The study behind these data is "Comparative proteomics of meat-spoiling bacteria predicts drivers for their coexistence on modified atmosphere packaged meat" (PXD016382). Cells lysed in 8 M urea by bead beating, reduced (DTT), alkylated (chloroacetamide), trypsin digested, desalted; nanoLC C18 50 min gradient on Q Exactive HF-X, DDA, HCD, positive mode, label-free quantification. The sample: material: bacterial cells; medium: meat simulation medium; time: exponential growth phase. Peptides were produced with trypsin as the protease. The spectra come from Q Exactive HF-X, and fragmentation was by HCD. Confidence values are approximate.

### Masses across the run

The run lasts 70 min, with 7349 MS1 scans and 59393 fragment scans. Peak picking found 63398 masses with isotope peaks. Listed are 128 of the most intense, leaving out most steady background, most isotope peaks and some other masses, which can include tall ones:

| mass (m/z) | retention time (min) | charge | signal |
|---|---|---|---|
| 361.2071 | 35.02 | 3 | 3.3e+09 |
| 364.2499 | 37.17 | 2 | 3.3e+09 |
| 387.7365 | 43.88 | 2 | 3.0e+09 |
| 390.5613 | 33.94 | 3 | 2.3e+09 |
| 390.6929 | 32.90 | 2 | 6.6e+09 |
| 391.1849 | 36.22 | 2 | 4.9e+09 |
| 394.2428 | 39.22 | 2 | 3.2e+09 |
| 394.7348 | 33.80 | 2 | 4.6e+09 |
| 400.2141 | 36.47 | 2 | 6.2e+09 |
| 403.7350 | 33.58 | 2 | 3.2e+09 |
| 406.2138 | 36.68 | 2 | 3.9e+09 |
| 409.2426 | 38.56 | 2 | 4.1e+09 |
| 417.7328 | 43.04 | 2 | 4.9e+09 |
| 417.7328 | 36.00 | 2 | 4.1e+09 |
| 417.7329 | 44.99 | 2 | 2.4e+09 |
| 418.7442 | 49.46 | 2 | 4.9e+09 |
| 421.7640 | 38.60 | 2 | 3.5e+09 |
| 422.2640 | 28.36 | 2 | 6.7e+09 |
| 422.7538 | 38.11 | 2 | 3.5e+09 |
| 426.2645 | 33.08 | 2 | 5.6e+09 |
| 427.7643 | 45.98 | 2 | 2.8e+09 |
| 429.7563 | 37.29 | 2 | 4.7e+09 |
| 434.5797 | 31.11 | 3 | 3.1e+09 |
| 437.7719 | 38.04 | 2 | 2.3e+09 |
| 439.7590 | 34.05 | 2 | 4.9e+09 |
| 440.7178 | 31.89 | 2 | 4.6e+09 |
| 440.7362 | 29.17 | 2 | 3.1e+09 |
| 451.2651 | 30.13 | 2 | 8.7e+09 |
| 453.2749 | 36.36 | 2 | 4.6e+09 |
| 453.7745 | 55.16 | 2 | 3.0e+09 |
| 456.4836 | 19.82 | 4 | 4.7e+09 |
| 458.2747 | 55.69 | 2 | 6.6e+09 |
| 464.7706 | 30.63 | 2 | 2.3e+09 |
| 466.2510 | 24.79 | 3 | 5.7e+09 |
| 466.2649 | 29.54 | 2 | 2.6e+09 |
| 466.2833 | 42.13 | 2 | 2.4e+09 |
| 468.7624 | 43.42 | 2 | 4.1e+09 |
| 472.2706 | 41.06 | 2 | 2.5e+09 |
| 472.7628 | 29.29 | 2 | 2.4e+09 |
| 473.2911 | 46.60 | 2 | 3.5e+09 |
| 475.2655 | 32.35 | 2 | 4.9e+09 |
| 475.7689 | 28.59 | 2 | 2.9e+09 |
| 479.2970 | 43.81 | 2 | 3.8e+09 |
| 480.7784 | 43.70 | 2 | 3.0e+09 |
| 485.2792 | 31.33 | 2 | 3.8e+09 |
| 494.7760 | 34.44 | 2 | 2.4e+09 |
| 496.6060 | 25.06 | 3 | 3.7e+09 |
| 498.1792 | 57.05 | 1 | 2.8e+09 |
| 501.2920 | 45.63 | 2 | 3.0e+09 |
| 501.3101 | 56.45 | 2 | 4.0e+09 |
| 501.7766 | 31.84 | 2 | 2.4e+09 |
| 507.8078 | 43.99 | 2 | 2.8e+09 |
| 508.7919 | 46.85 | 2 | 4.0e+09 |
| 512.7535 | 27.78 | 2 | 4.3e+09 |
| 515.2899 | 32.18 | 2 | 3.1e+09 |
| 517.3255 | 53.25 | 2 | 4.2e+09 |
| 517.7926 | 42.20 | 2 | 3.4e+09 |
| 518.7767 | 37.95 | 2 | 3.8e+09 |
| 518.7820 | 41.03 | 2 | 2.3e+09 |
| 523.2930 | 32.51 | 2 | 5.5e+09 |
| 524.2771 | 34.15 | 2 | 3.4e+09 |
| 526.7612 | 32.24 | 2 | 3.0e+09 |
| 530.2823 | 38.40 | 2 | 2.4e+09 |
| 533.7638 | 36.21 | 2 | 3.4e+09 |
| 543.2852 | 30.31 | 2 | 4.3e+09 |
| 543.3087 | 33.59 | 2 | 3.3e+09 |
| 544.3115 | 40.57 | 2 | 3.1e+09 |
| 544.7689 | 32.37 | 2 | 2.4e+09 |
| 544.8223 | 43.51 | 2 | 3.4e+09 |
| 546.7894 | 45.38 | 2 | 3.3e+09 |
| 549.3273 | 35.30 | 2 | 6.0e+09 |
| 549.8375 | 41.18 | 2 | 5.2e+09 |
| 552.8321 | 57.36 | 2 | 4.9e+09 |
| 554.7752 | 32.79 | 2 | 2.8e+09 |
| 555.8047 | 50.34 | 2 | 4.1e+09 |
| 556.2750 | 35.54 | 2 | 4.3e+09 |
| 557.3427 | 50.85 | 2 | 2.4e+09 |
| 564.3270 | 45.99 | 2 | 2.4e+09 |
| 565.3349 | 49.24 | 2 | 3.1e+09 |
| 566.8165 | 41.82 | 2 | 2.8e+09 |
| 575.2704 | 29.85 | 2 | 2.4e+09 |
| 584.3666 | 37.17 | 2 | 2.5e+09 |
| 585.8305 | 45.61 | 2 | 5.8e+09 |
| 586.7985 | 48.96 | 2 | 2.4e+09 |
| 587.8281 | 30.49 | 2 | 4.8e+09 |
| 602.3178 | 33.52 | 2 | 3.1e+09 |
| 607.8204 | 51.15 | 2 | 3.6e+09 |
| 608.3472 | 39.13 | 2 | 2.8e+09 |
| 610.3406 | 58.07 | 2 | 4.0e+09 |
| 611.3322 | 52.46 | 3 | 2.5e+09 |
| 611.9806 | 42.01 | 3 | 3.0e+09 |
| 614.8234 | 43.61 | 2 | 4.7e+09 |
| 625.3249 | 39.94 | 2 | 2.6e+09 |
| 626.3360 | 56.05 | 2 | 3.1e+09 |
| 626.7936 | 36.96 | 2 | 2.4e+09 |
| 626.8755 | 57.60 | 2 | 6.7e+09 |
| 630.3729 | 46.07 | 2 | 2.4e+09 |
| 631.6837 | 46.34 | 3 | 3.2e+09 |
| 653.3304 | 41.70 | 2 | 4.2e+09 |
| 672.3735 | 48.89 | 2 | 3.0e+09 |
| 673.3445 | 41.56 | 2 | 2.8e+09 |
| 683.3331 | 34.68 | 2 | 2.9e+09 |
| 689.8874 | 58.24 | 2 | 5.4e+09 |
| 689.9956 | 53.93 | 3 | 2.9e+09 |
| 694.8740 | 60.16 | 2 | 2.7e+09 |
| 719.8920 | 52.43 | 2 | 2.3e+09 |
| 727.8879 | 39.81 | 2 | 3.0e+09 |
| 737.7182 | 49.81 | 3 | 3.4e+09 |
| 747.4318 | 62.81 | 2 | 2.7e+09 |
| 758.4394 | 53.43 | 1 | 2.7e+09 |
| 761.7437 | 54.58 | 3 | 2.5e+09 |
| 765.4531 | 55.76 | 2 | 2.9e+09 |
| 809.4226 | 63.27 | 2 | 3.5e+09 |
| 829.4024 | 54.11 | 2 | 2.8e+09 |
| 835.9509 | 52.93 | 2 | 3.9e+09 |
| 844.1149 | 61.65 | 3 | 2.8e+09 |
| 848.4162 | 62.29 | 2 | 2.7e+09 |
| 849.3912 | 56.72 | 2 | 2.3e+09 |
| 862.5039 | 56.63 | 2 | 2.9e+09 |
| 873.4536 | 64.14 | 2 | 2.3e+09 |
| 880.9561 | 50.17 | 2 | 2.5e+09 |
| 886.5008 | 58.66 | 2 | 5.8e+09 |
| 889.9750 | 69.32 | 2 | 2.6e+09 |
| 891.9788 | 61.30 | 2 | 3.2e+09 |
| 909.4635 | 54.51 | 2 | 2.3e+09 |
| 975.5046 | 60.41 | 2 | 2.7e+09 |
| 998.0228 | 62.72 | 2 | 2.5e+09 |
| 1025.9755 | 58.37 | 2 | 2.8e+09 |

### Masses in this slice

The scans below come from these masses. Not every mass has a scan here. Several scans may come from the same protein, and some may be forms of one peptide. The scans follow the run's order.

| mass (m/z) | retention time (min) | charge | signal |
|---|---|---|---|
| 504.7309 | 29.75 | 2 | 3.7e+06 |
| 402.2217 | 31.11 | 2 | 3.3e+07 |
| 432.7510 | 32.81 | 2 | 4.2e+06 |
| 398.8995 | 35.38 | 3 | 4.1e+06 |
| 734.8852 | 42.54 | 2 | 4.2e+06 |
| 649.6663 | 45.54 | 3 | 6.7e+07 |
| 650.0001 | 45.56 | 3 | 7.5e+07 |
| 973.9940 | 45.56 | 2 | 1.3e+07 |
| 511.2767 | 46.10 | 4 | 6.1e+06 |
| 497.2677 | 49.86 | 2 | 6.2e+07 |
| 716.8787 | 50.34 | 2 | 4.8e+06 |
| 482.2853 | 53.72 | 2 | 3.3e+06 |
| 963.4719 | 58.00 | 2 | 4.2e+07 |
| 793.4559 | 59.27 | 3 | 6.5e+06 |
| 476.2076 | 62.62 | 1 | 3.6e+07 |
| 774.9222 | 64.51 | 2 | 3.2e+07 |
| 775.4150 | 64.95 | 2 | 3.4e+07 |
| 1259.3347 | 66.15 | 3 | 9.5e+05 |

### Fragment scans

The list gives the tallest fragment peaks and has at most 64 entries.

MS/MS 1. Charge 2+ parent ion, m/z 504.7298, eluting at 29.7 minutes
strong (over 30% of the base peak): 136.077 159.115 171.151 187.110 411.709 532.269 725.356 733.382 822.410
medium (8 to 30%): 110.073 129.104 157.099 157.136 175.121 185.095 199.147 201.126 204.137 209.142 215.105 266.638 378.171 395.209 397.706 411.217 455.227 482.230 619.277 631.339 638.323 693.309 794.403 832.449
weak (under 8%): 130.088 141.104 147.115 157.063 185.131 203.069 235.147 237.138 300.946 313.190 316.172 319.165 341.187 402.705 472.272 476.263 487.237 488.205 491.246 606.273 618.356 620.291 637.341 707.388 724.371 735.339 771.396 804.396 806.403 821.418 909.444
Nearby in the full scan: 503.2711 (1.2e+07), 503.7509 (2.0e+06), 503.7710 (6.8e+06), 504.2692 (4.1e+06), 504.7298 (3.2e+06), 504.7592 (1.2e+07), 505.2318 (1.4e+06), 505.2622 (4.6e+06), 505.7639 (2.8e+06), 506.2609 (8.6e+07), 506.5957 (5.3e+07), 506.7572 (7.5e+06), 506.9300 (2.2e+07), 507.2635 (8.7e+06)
Proposed sequence: SDISDNMAR
Conf.: 90%
Close rivals: none close
Protein: Transketolase (C122C_0596, A0ABM9V0Y3)
Marked peaks: 175.121 [y1], 203.069 [b2], 491.246 [y4], 606.273 [y5], 693.309 [y6]

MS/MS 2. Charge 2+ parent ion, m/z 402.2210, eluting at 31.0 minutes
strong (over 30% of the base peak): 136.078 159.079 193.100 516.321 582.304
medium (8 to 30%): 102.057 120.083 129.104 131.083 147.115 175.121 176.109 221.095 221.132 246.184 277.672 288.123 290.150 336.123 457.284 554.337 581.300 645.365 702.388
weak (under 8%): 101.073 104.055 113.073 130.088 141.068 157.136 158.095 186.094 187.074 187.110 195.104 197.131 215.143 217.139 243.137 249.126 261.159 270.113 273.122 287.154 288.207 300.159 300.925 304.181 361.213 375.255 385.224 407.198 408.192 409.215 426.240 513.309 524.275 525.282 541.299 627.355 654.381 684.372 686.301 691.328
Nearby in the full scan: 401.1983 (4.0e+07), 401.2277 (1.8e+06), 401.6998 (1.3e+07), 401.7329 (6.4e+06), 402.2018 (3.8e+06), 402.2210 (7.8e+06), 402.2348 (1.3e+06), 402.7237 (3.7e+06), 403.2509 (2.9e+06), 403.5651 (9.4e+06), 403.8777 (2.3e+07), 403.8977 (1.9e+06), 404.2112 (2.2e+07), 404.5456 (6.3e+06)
Proposed sequence: TGELIDR
Conf.: 90%
Close rivals: none close
Protein: Trehalose 6-phosphate phosphorylase (C122C_1552, A0ABM9V721)
Marked peaks: 102.057 [imm E], 131.083 [a2], 141.068 [b2-H2O], 158.095 [y1-NH3], 159.079 [b2], 175.121 [y1], 270.113 [b3-H2O], 273.122 [y2-NH3], 288.123 [b3], 290.150 [y2], 300.159 [GEL internal], 385.224 [y3-H2O], 516.321 [y4], 627.355 [y5-H2O], 645.365 [y5], 684.372 [y6-H2O], 702.388 [y6]

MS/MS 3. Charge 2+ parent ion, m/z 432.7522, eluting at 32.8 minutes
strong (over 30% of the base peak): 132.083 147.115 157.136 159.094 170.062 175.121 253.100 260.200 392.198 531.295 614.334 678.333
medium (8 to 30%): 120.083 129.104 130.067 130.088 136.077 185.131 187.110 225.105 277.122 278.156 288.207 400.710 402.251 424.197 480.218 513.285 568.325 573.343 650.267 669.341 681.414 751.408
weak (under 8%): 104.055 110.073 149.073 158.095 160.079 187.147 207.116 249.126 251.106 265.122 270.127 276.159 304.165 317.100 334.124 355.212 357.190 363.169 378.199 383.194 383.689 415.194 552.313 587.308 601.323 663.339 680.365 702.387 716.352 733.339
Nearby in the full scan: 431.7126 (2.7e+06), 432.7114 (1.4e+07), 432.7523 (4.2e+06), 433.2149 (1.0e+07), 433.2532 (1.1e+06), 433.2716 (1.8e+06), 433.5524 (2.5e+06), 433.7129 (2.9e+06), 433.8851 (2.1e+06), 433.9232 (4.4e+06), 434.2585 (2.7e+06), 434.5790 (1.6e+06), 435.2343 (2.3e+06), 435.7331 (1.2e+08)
Proposed sequence: IAQYLEK
Conf.: 90%
Close rivals: none close
Protein: a variant or close relative of Transketolase (C122C_0596, A0ABM9V0Y3)
Marked peaks: 129.104 [y1-H2O], 130.088 [y1-NH3], 136.077 [imm Y], 147.115 [y1], 157.136 [a2], 185.131 [b2], 276.159 [y2], 552.313 [y4], 663.339 [y5-NH3], 680.365 [y5], 751.408 [y6]

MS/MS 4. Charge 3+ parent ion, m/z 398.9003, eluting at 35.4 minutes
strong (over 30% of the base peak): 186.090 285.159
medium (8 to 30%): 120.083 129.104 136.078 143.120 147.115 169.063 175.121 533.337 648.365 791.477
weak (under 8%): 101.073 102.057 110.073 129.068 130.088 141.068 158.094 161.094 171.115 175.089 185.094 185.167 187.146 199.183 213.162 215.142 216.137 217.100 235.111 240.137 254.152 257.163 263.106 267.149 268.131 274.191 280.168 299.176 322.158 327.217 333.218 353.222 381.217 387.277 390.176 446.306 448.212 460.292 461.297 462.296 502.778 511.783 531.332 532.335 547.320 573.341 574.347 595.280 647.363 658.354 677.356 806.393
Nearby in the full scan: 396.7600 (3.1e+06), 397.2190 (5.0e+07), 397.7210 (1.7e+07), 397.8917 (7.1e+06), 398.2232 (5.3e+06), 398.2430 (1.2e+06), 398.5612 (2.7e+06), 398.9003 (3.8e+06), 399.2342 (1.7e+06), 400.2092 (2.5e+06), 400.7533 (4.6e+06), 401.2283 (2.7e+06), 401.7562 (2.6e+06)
Proposed sequence: TSSKPTFISVK
Conf.: 99%
Close rivals: none close
Protein: Transketolase (C122C_0596, A0ABM9V0Y3)
Marked peaks: 120.083 [imm F], 129.104 [y1-H2O], 130.088 [y1-NH3], 147.115 [y1], 161.094 [a2], 215.142 [y4-NH3++], 333.218 [y3], 446.306 [y4], 460.292 [y8++], 547.320 [y10++], 791.477 [y7]

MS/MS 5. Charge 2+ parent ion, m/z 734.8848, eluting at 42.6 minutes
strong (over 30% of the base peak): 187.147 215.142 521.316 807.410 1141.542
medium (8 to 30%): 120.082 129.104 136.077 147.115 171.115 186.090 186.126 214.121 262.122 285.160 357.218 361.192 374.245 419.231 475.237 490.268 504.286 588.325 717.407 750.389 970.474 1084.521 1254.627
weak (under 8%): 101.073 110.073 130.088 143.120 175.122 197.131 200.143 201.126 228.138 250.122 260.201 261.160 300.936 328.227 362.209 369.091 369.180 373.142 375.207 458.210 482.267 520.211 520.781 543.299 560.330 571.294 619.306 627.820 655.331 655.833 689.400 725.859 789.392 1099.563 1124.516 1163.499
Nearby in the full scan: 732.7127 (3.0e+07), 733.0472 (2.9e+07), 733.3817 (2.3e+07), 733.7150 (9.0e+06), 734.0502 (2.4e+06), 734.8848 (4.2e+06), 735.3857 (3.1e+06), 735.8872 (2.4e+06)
Proposed sequence: TIIGNYGPYAGTNK
Conf.: 99%
Close rivals: none close
Protein: Transketolase (C122C_0596, A0ABM9V0Y3)
Marked peaks: 129.104 [y1-H2O], 130.088 [y1-NH3], 136.077 [imm Y], 143.120 [IG-CO internal], 147.115 [y1], 171.115 [IG internal], 187.147 [a2], 197.131 [b2-H2O], 215.142 [b2], 261.160 [y2], 285.160 [IGN internal], 328.227 [b3], 362.209 [y3], 419.231 [y4], 482.267 [b5-NH3], 490.268 [y5], 619.306 [y12-NH3++], 627.820 [y12++], 750.389 [y7], 789.392 [y8-H2O], 807.410 [y8], 970.474 [y9], 1084.521 [y10], 1124.516 [y11-NH3], 1141.542 [y11], 1254.627 [y12]

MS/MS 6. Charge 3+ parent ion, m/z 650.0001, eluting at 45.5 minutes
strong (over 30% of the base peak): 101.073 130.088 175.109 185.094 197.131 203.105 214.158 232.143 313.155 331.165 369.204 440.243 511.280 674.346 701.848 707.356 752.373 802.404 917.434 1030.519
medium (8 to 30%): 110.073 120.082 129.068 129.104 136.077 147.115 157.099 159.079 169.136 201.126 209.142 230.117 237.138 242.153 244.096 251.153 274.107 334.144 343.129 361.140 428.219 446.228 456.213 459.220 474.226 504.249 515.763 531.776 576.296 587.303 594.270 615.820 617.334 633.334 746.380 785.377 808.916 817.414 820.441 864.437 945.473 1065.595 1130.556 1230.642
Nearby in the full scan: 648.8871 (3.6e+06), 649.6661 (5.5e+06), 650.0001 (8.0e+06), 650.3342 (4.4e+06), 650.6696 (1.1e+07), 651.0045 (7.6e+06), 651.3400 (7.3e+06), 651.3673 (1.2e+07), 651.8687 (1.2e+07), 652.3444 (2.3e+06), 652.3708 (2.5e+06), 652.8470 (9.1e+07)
Proposed sequence: TTQITGDSIIDQYAAHGR picked at isotope +1
Conf.: 99%
Close rivals: none close
Protein: Trehalose 6-phosphate phosphorylase (C122C_1552, A0ABM9V721)
Marked peaks: 101.073 [imm Q], 110.073 [imm H], 136.077 [imm Y], 159.079 [TG internal], 175.109 [a2], 185.094 [b2-H2O], 201.126 [SI internal], 203.105 [b2], 214.158 [QI-CO internal], 230.117 [TQ internal], 232.143 [y2], 242.153 [QI internal], 244.096 [DQ internal], 274.107 [TGD internal], 313.155 [b3-H2O], 331.165 [b3], 361.140 [TGDS internal], 369.204 [y3], 440.243 [y4], 459.220 [y8++], 511.280 [y5], 515.763 [y9++], 615.820 [y11++], 674.346 [y6], 701.848 [y13++], 752.373 [y14++], 785.377 [y7-NH3], 802.404 [y7], 808.916 [y15++], 864.437 [y16-NH3++], 917.434 [y8], 1030.519 [y9], 1230.642 [y11]

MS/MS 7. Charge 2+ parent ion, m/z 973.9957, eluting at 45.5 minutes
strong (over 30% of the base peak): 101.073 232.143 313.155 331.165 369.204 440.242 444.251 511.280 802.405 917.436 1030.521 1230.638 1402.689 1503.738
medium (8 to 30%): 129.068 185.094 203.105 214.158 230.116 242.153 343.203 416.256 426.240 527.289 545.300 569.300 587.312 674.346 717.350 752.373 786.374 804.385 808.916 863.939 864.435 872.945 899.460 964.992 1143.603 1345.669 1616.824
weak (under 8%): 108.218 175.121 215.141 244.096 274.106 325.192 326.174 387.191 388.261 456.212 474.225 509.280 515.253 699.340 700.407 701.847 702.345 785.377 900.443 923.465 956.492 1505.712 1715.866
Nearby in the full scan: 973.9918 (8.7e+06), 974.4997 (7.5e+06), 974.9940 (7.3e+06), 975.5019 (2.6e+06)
Proposed sequence: TTQITGDSIIDQYAAHGR
Conf.: 99%
Close rivals: none close
Protein: Trehalose 6-phosphate phosphorylase (C122C_1552, A0ABM9V721)
Marked peaks: 101.073 [imm Q], 175.121 [y1], 185.094 [b2-H2O], 203.105 [b2], 214.158 [QI-CO internal], 215.141 [IT internal], 230.116 [TQ internal], 232.143 [y2], 242.153 [QI internal], 244.096 [DQ internal], 274.106 [TGD internal], 313.155 [b3-H2O], 325.192 [TQI-H2O internal], 331.165 [b3], 343.203 [TQI internal], 369.204 [y3], 387.191 [ITGD internal], 416.256 [a4], 426.240 [b4-H2O], 440.242 [y4], 444.251 [b4], 511.280 [y5], 527.289 [b5-H2O], 545.300 [b5], 674.346 [y6], 699.340 [b7-H2O], 701.847 [y13++], 702.345 [y13++ iso1], 717.350 [b7], 752.373 [y14++], 785.377 [y7-NH3], 786.374 [b8-H2O], 802.405 [y7], 804.385 [b8], 808.916 [y15++], 863.939 [y16-H2O++], 864.435 [y16-NH3++], 872.945 [y16++], 899.460 [b9-H2O], 900.443 [b9-NH3], 917.436 [y8], 923.465 [y17++], 964.992 [precursor-H2O++], 1030.521 [y9], 1143.603 [y10], 1230.638 [y11], 1345.669 [y12], 1402.689 [y13], 1503.738 [y14], 1616.824 [y15]

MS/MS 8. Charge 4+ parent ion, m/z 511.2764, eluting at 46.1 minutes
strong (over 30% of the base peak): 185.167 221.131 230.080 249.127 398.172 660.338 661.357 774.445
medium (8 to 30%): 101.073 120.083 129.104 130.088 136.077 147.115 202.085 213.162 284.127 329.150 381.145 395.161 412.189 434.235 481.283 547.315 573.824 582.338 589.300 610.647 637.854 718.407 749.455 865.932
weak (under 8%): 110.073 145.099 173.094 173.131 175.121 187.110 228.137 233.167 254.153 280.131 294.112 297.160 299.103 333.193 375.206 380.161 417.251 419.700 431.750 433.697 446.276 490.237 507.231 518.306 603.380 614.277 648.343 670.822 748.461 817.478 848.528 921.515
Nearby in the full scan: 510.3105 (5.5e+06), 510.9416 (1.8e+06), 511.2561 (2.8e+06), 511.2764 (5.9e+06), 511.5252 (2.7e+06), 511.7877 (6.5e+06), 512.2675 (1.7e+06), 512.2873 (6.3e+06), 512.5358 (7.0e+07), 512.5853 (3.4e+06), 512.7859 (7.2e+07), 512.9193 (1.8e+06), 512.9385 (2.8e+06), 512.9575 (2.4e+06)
Proposed sequence: VLVDDNREHFVDIETIK
Conf.: 90%
Close rivals: none close
Protein: Trehalose 6-phosphate phosphorylase (C122C_1552, A0ABM9V721)
Marked peaks: 110.073 [imm H], 120.083 [imm F], 129.104 [y1-H2O], 130.088 [y1-NH3], 147.115 [y1], 185.167 [a2], 213.162 [b2], 603.380 [y5], 610.647 [y15+++], 648.343 [y16+++], 718.407 [y6], 817.478 [y7], 865.932 [y14++]

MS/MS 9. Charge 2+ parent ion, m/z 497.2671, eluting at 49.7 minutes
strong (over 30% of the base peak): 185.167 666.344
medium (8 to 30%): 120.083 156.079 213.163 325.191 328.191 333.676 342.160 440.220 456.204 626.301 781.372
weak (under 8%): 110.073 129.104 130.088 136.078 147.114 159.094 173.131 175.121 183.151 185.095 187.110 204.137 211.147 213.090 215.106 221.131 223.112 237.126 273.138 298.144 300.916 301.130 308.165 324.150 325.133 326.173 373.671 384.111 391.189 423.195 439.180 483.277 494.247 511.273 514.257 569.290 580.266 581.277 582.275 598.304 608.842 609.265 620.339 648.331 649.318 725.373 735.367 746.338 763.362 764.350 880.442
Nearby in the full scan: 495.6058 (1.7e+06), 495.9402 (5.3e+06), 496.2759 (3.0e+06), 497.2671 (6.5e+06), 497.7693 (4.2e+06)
Proposed sequence: IVDPINWH
Conf.: 99%
Close rivals: none close
Protein: Trehalose 6-phosphate phosphorylase (C122C_1552, A0ABM9V721)
Marked peaks: 110.073 [imm H], 156.079 [y1], 159.094 [imm W], 183.151 [PI-CO internal], 185.095 [DP-CO internal], 185.167 [a2], 187.110 [VD-CO internal], 211.147 [PI internal], 213.090 [DP internal], 213.163 [b2], 215.106 [VD internal], 273.138 [NW-CO internal], 301.130 [NW internal], 324.150 [y2-H2O], 325.191 [PIN internal], 326.173 [DPI internal], 328.191 [b3], 333.676 [y5++], 342.160 [y2], 391.189 [y6++], 439.180 [y3-NH3], 440.220 [DPIN internal], 456.204 [y3], 511.273 [PINW internal], 569.290 [y4], 649.318 [y5-NH3], 666.344 [y5], 763.362 [y6-H2O], 764.350 [y6-NH3], 781.372 [y6], 880.442 [y7]

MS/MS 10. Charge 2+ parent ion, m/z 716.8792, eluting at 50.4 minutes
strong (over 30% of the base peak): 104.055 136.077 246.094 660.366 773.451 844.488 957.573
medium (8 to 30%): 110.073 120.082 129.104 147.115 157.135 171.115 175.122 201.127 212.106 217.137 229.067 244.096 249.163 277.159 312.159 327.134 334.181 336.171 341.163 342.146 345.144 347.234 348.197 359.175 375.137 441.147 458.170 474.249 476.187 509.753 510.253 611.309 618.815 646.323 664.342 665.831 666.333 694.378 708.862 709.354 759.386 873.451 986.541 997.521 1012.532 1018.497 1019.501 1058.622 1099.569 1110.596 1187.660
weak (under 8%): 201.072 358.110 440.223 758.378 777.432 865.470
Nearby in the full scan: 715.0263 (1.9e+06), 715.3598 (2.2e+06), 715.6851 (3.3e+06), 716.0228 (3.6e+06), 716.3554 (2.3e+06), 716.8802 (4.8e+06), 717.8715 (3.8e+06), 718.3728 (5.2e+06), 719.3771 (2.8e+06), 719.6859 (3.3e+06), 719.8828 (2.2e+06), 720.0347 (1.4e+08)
Proposed sequence: MNETLALPTDSLK
Conf.: 99%
Close rivals: none close
Protein: Transketolase (C122C_0596, A0ABM9V0Y3)
Marked peaks: 104.055 [imm M], 129.104 [y1-H2O], 147.115 [y1], 201.127 [SL internal], 229.067 [b2-NH3], 244.096 [NE internal], 246.094 [b2], 327.134 [NET-H2O internal], 345.144 [NET internal], 347.234 [y3], 358.110 [b3-NH3], 375.137 [b3], 476.187 [b4], 660.366 [y6], 773.451 [y7], 844.488 [y8], 957.573 [y9], 1058.622 [y10], 1187.660 [y11]

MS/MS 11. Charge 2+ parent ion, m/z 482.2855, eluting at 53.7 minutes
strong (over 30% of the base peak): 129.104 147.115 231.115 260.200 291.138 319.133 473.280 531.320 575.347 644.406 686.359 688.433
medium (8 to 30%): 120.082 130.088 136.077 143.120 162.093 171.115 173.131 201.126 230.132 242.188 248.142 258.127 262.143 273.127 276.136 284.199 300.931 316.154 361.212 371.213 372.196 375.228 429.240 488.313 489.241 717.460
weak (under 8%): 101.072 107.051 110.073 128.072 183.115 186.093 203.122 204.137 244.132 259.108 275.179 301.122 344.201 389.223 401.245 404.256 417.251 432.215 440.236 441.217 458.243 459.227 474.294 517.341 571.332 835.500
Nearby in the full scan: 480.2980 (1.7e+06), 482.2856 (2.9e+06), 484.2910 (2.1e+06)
Proposed sequence: QFLSLDLK
Conf.: 99%
Close rivals: none close
Protein: Transketolase (C122C_0596, A0ABM9V0Y3)
Marked peaks: 101.072 [a1], 120.082 [imm F], 129.104 [y1-H2O], 130.088 [y1-NH3], 147.115 [y1], 173.131 [LS-CO internal], 183.115 [LS-H2O internal], 201.126 [LS internal], 242.188 [y2-H2O], 248.142 [a2], 258.127 [b2-H2O], 259.108 [b2-NH3], 260.200 [y2], 276.136 [b2], 316.154 [SLD internal], 371.213 [b3-H2O], 372.196 [b3-NH3], 375.228 [y3], 389.223 [b3], 429.240 [LSLD internal], 458.243 [b4-H2O], 459.227 [b4-NH3], 473.280 [precursor-H2O++], 488.313 [y4], 571.332 [b5-H2O], 575.347 [y5], 686.359 [b6-H2O], 688.433 [y6], 835.500 [y7]

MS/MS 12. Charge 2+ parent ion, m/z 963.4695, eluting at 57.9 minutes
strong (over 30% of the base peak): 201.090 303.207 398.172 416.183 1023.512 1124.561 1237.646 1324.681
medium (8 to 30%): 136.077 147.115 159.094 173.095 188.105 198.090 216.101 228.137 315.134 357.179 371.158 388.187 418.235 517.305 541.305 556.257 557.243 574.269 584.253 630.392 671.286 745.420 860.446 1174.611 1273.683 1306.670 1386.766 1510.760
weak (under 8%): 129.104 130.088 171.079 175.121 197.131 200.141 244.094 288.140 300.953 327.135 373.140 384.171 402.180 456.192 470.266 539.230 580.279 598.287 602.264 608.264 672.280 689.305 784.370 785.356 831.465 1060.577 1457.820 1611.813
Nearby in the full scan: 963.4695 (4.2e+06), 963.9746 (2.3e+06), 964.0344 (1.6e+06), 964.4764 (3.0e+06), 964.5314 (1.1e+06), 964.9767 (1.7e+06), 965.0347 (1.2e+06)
Proposed sequence: AENTWSLTYDDIVDGVK
Conf.: 99%
Close rivals: none close
Protein: Trehalose 6-phosphate phosphorylase (C122C_1552, A0ABM9V721)
Marked peaks: 129.104 [y1-H2O], 130.088 [y1-NH3], 136.077 [imm Y], 147.115 [y1], 159.094 [imm W], 173.095 [a2], 188.105 [NT-CO internal], 198.090 [NT-H2O internal], 201.090 [b2], 216.101 [NT internal], 244.094 [EN internal], 288.140 [TW internal], 303.207 [y3], 315.134 [b3], 384.171 [NTW-H2O internal], 388.187 [a4], 398.172 [b4-H2O], 402.180 [NTW internal], 416.183 [b4], 418.235 [y4], 517.305 [y5], 574.269 [a5], 584.253 [b5-H2O], 602.264 [b5], 630.392 [y6], 671.286 [b6-H2O], 745.420 [y7], 784.370 [b7-H2O], 785.356 [b7-NH3], 860.446 [y8], 1023.512 [y9], 1124.561 [y10], 1237.646 [y11], 1306.670 [y12-H2O], 1324.681 [y12], 1510.760 [y13], 1611.813 [y14]

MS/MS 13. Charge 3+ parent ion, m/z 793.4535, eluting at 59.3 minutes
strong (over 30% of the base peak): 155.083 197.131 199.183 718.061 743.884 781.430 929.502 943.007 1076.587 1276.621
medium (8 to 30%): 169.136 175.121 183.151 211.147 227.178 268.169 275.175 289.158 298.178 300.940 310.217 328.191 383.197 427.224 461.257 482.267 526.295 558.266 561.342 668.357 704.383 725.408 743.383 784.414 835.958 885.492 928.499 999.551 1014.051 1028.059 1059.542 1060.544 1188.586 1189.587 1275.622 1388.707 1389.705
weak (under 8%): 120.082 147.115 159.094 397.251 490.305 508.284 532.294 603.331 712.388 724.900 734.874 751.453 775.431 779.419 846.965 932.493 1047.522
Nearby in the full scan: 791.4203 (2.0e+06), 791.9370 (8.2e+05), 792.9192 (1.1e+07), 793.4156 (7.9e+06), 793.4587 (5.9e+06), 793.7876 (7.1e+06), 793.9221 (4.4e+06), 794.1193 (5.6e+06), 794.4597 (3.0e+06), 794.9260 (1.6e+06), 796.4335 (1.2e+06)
Proposed sequence: LIPGIDVLRPGTAEEITAAWQK
Conf.: 99%
Close rivals: none close
Protein: Transketolase (C122C_0596, A0ABM9V0Y3)
Marked peaks: 147.115 [y1], 159.094 [imm W], 199.183 [a2], 227.178 [b2], 268.169 [IPG internal], 275.175 [y2], 328.191 [IDV internal], 383.197 [PGID internal], 461.257 [y3], 482.267 [PGIDV internal], 532.294 [y4], 603.331 [y5], 704.383 [y6], 718.061 [y20+++], 779.419 [y14++], 835.958 [y15++], 885.492 [y16++], 928.499 [y8-H2O], 943.007 [y17++], 999.551 [y18++], 1028.059 [y19++], 1076.587 [y20++]
Further peaks fit a co-eluting peptide: VPLSEMFGYATTLR (2+, m/z 792.92): 175.121 [y1], 197.131 [b2], 310.217 [b3], 397.251 [b4], 490.305 [y4], 526.295 [b5], 561.342 [y5], 781.430 [y7], 1059.542 [y9], 1188.586 [y10], 1275.622 [y11], 1388.707 [y12]

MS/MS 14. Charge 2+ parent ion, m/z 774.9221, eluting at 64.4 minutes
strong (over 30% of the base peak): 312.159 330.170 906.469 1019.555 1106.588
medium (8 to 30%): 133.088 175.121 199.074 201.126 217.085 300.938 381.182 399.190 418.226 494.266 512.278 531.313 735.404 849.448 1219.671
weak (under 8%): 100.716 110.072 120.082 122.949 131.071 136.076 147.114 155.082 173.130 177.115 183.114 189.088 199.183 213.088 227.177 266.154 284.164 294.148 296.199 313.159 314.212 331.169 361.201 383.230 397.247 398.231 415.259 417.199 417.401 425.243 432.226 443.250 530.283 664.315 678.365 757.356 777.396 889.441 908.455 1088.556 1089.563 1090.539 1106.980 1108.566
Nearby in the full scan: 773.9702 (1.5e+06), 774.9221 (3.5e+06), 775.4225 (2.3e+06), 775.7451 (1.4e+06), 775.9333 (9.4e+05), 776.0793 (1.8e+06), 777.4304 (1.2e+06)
Proposed sequence: ESLLSLGNGFLGWR
Conf.: 99%
Close rivals: none close
Protein: Trehalose 6-phosphate phosphorylase (C122C_1552, A0ABM9V721)
Marked peaks: 120.082 [imm F], 173.130 [SL-CO internal], 175.121 [y1], 183.114 [SL-H2O internal], 189.088 [a2], 199.074 [b2-H2O], 199.183 [LL-CO internal], 201.126 [SL internal], 217.085 [b2], 227.177 [LL internal], 296.199 [SLL-H2O internal], 312.159 [b3-H2O], 314.212 [SLL internal], 330.170 [b3], 361.201 [y2], 415.259 [a4], 418.226 [y3], 425.243 [b4-H2O], 443.250 [b4], 512.278 [b5-H2O], 530.283 [b5], 531.313 [y4], 735.404 [y6], 849.448 [y7], 889.441 [y8-NH3], 906.469 [y8], 1019.555 [y9], 1089.563 [y10-NH3], 1106.588 [y10], 1219.671 [y11]

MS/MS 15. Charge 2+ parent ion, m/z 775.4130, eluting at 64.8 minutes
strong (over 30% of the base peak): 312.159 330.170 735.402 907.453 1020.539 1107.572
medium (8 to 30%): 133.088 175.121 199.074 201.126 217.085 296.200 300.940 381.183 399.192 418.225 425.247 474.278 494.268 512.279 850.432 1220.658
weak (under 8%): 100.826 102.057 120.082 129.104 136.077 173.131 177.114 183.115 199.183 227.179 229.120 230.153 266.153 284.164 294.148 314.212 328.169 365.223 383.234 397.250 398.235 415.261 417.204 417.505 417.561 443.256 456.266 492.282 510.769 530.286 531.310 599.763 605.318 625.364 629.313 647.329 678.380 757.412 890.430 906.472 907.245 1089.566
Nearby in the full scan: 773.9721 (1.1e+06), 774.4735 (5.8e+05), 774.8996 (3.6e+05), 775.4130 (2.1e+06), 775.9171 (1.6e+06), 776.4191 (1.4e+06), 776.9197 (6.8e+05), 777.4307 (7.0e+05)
Relative to scan 14, this peptide measures about 0.98 Da heavier. Recurring here: that scan's b2, b3, b4, b5, y1, y3, y4 and y6. Moved by the same mass: scan 14's y7 to 850.432, y8 to 907.453, y9 to 1020.539, y10 to 1107.572, y11 to 1220.658.
Proposed sequence: ESLLSLGN(deam)GFLGWR
Conf.: 99%
Close rivals: none close
Protein: Trehalose 6-phosphate phosphorylase (C122C_1552, A0ABM9V721)
Marked peaks: 102.057 [a1], 120.082 [imm F], 173.131 [SL-CO internal], 175.121 [y1], 183.115 [SL-H2O internal], 199.074 [b2-H2O], 199.183 [LL-CO internal], 201.126 [SL internal], 217.085 [b2], 227.179 [LL internal], 296.200 [SLL-H2O internal], 312.159 [b3-H2O], 314.212 [SLL internal], 330.170 [b3], 415.261 [a4], 417.204 [y7-NH3++], 418.225 [y3], 425.247 [b4-H2O], 443.256 [b4], 510.769 [y9++], 512.279 [b5-H2O], 530.286 [b5], 531.310 [y4], 625.364 [b6-H2O], 678.380 [y5], 735.402 [y6], 850.432 [y7], 890.430 [y8-NH3], 907.453 [y8], 1020.539 [y9], 1089.566 [y10-H2O], 1107.572 [y10], 1220.658 [y11]

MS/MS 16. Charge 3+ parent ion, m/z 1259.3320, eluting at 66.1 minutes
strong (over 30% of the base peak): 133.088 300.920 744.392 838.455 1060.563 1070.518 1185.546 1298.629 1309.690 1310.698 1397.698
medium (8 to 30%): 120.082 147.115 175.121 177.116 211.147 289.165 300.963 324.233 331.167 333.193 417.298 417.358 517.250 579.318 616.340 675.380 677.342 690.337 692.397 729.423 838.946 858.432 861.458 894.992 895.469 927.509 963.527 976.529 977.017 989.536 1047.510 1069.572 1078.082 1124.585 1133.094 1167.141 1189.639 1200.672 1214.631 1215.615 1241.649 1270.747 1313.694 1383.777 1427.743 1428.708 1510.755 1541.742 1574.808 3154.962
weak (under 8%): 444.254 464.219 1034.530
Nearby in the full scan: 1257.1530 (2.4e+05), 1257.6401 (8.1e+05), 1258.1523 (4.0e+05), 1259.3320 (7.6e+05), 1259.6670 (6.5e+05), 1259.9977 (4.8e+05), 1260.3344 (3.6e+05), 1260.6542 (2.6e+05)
Proposed sequence: AGSGHPGIALGAAPILYELYANQLVIDPDNPNMINR picked at isotope +1
Conf.: 90%
Close rivals: none close
Protein: Transketolase (C122C_0596, A0ABM9V0Y3)
Marked peaks: 175.121 [y1], 211.147 [PI internal], 289.165 [y2], 324.233 [PIL internal], 579.318 [b14++], 616.340 [PILYE internal], 677.342 [b8], 690.337 [y12-H2O++], 692.397 [b16++], 729.423 [PILYEL internal], 744.392 [y6], 838.455 [b18++], 858.432 [y7], 861.458 [b10], 894.992 [b19++], 976.529 [b20++], 989.536 [b12], 1060.563 [b13], 1070.518 [y9], 1124.585 [b23-NH3++], 1133.094 [b23++], 1185.546 [y10], 1189.639 [b24++], 1298.629 [y11], 1309.690 [y22++], 1383.777 [b16], 1397.698 [y12]

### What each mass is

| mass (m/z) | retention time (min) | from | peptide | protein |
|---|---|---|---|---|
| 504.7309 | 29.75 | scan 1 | SDISDNMAR | Transketolase (A0ABM9V0Y3) |
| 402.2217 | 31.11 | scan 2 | TGELIDR | Trehalose 6-phosphate phosphorylase (A0ABM9V721) |
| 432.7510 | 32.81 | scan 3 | IAQYLEK | a variant or close relative of Transketolase (A0ABM9V0Y3) |
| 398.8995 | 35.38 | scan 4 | TSSKPTFISVK | Transketolase (A0ABM9V0Y3) |
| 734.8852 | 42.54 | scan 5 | TIIGNYGPYAGTNK | Transketolase (A0ABM9V0Y3) |
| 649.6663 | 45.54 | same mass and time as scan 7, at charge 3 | TTQITGDSIIDQYAAHGR | Trehalose 6-phosphate phosphorylase (A0ABM9V721) |
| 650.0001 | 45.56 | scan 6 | TTQITGDSIIDQYAAHGR picked at isotope +1 | Trehalose 6-phosphate phosphorylase (A0ABM9V721) |
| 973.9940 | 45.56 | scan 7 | TTQITGDSIIDQYAAHGR | Trehalose 6-phosphate phosphorylase (A0ABM9V721) |
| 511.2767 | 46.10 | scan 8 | VLVDDNREHFVDIETIK | Trehalose 6-phosphate phosphorylase (A0ABM9V721) |
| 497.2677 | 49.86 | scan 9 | IVDPINWH | Trehalose 6-phosphate phosphorylase (A0ABM9V721) |
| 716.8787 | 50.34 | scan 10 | MNETLALPTDSLK | Transketolase (A0ABM9V0Y3) |
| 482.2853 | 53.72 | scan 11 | QFLSLDLK | Transketolase (A0ABM9V0Y3) |
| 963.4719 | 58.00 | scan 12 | AENTWSLTYDDIVDGVK | Trehalose 6-phosphate phosphorylase (A0ABM9V721) |
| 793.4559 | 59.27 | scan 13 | LIPGIDVLRPGTAEEITAAWQK | Transketolase (A0ABM9V0Y3) |
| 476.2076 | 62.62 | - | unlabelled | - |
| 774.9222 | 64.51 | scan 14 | ESLLSLGNGFLGWR | Trehalose 6-phosphate phosphorylase (A0ABM9V721) |
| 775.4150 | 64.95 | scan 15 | ESLLSLGN(deam)GFLGWR | Trehalose 6-phosphate phosphorylase (A0ABM9V721) |
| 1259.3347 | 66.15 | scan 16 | AGSGHPGIALGAAPILYELYANQLVIDPDNPNMINR picked at isotope +1 | Transketolase (A0ABM9V0Y3) |

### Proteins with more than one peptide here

- Scans 1, 3, 4, 5, 10, 11, 13 and 16: 8 peptides of Transketolase (C122C_0596, A0ABM9V0Y3) or of its close relatives.
- Scans 2, 6, 7, 8, 9, 12, 14 and 15: 6 peptides of Trehalose 6-phosphate phosphorylase (C122C_1552, A0ABM9V721). These scans cover residues 2-18, 23-36, 111-117, 120-144 and 222-239 of its 790 residues.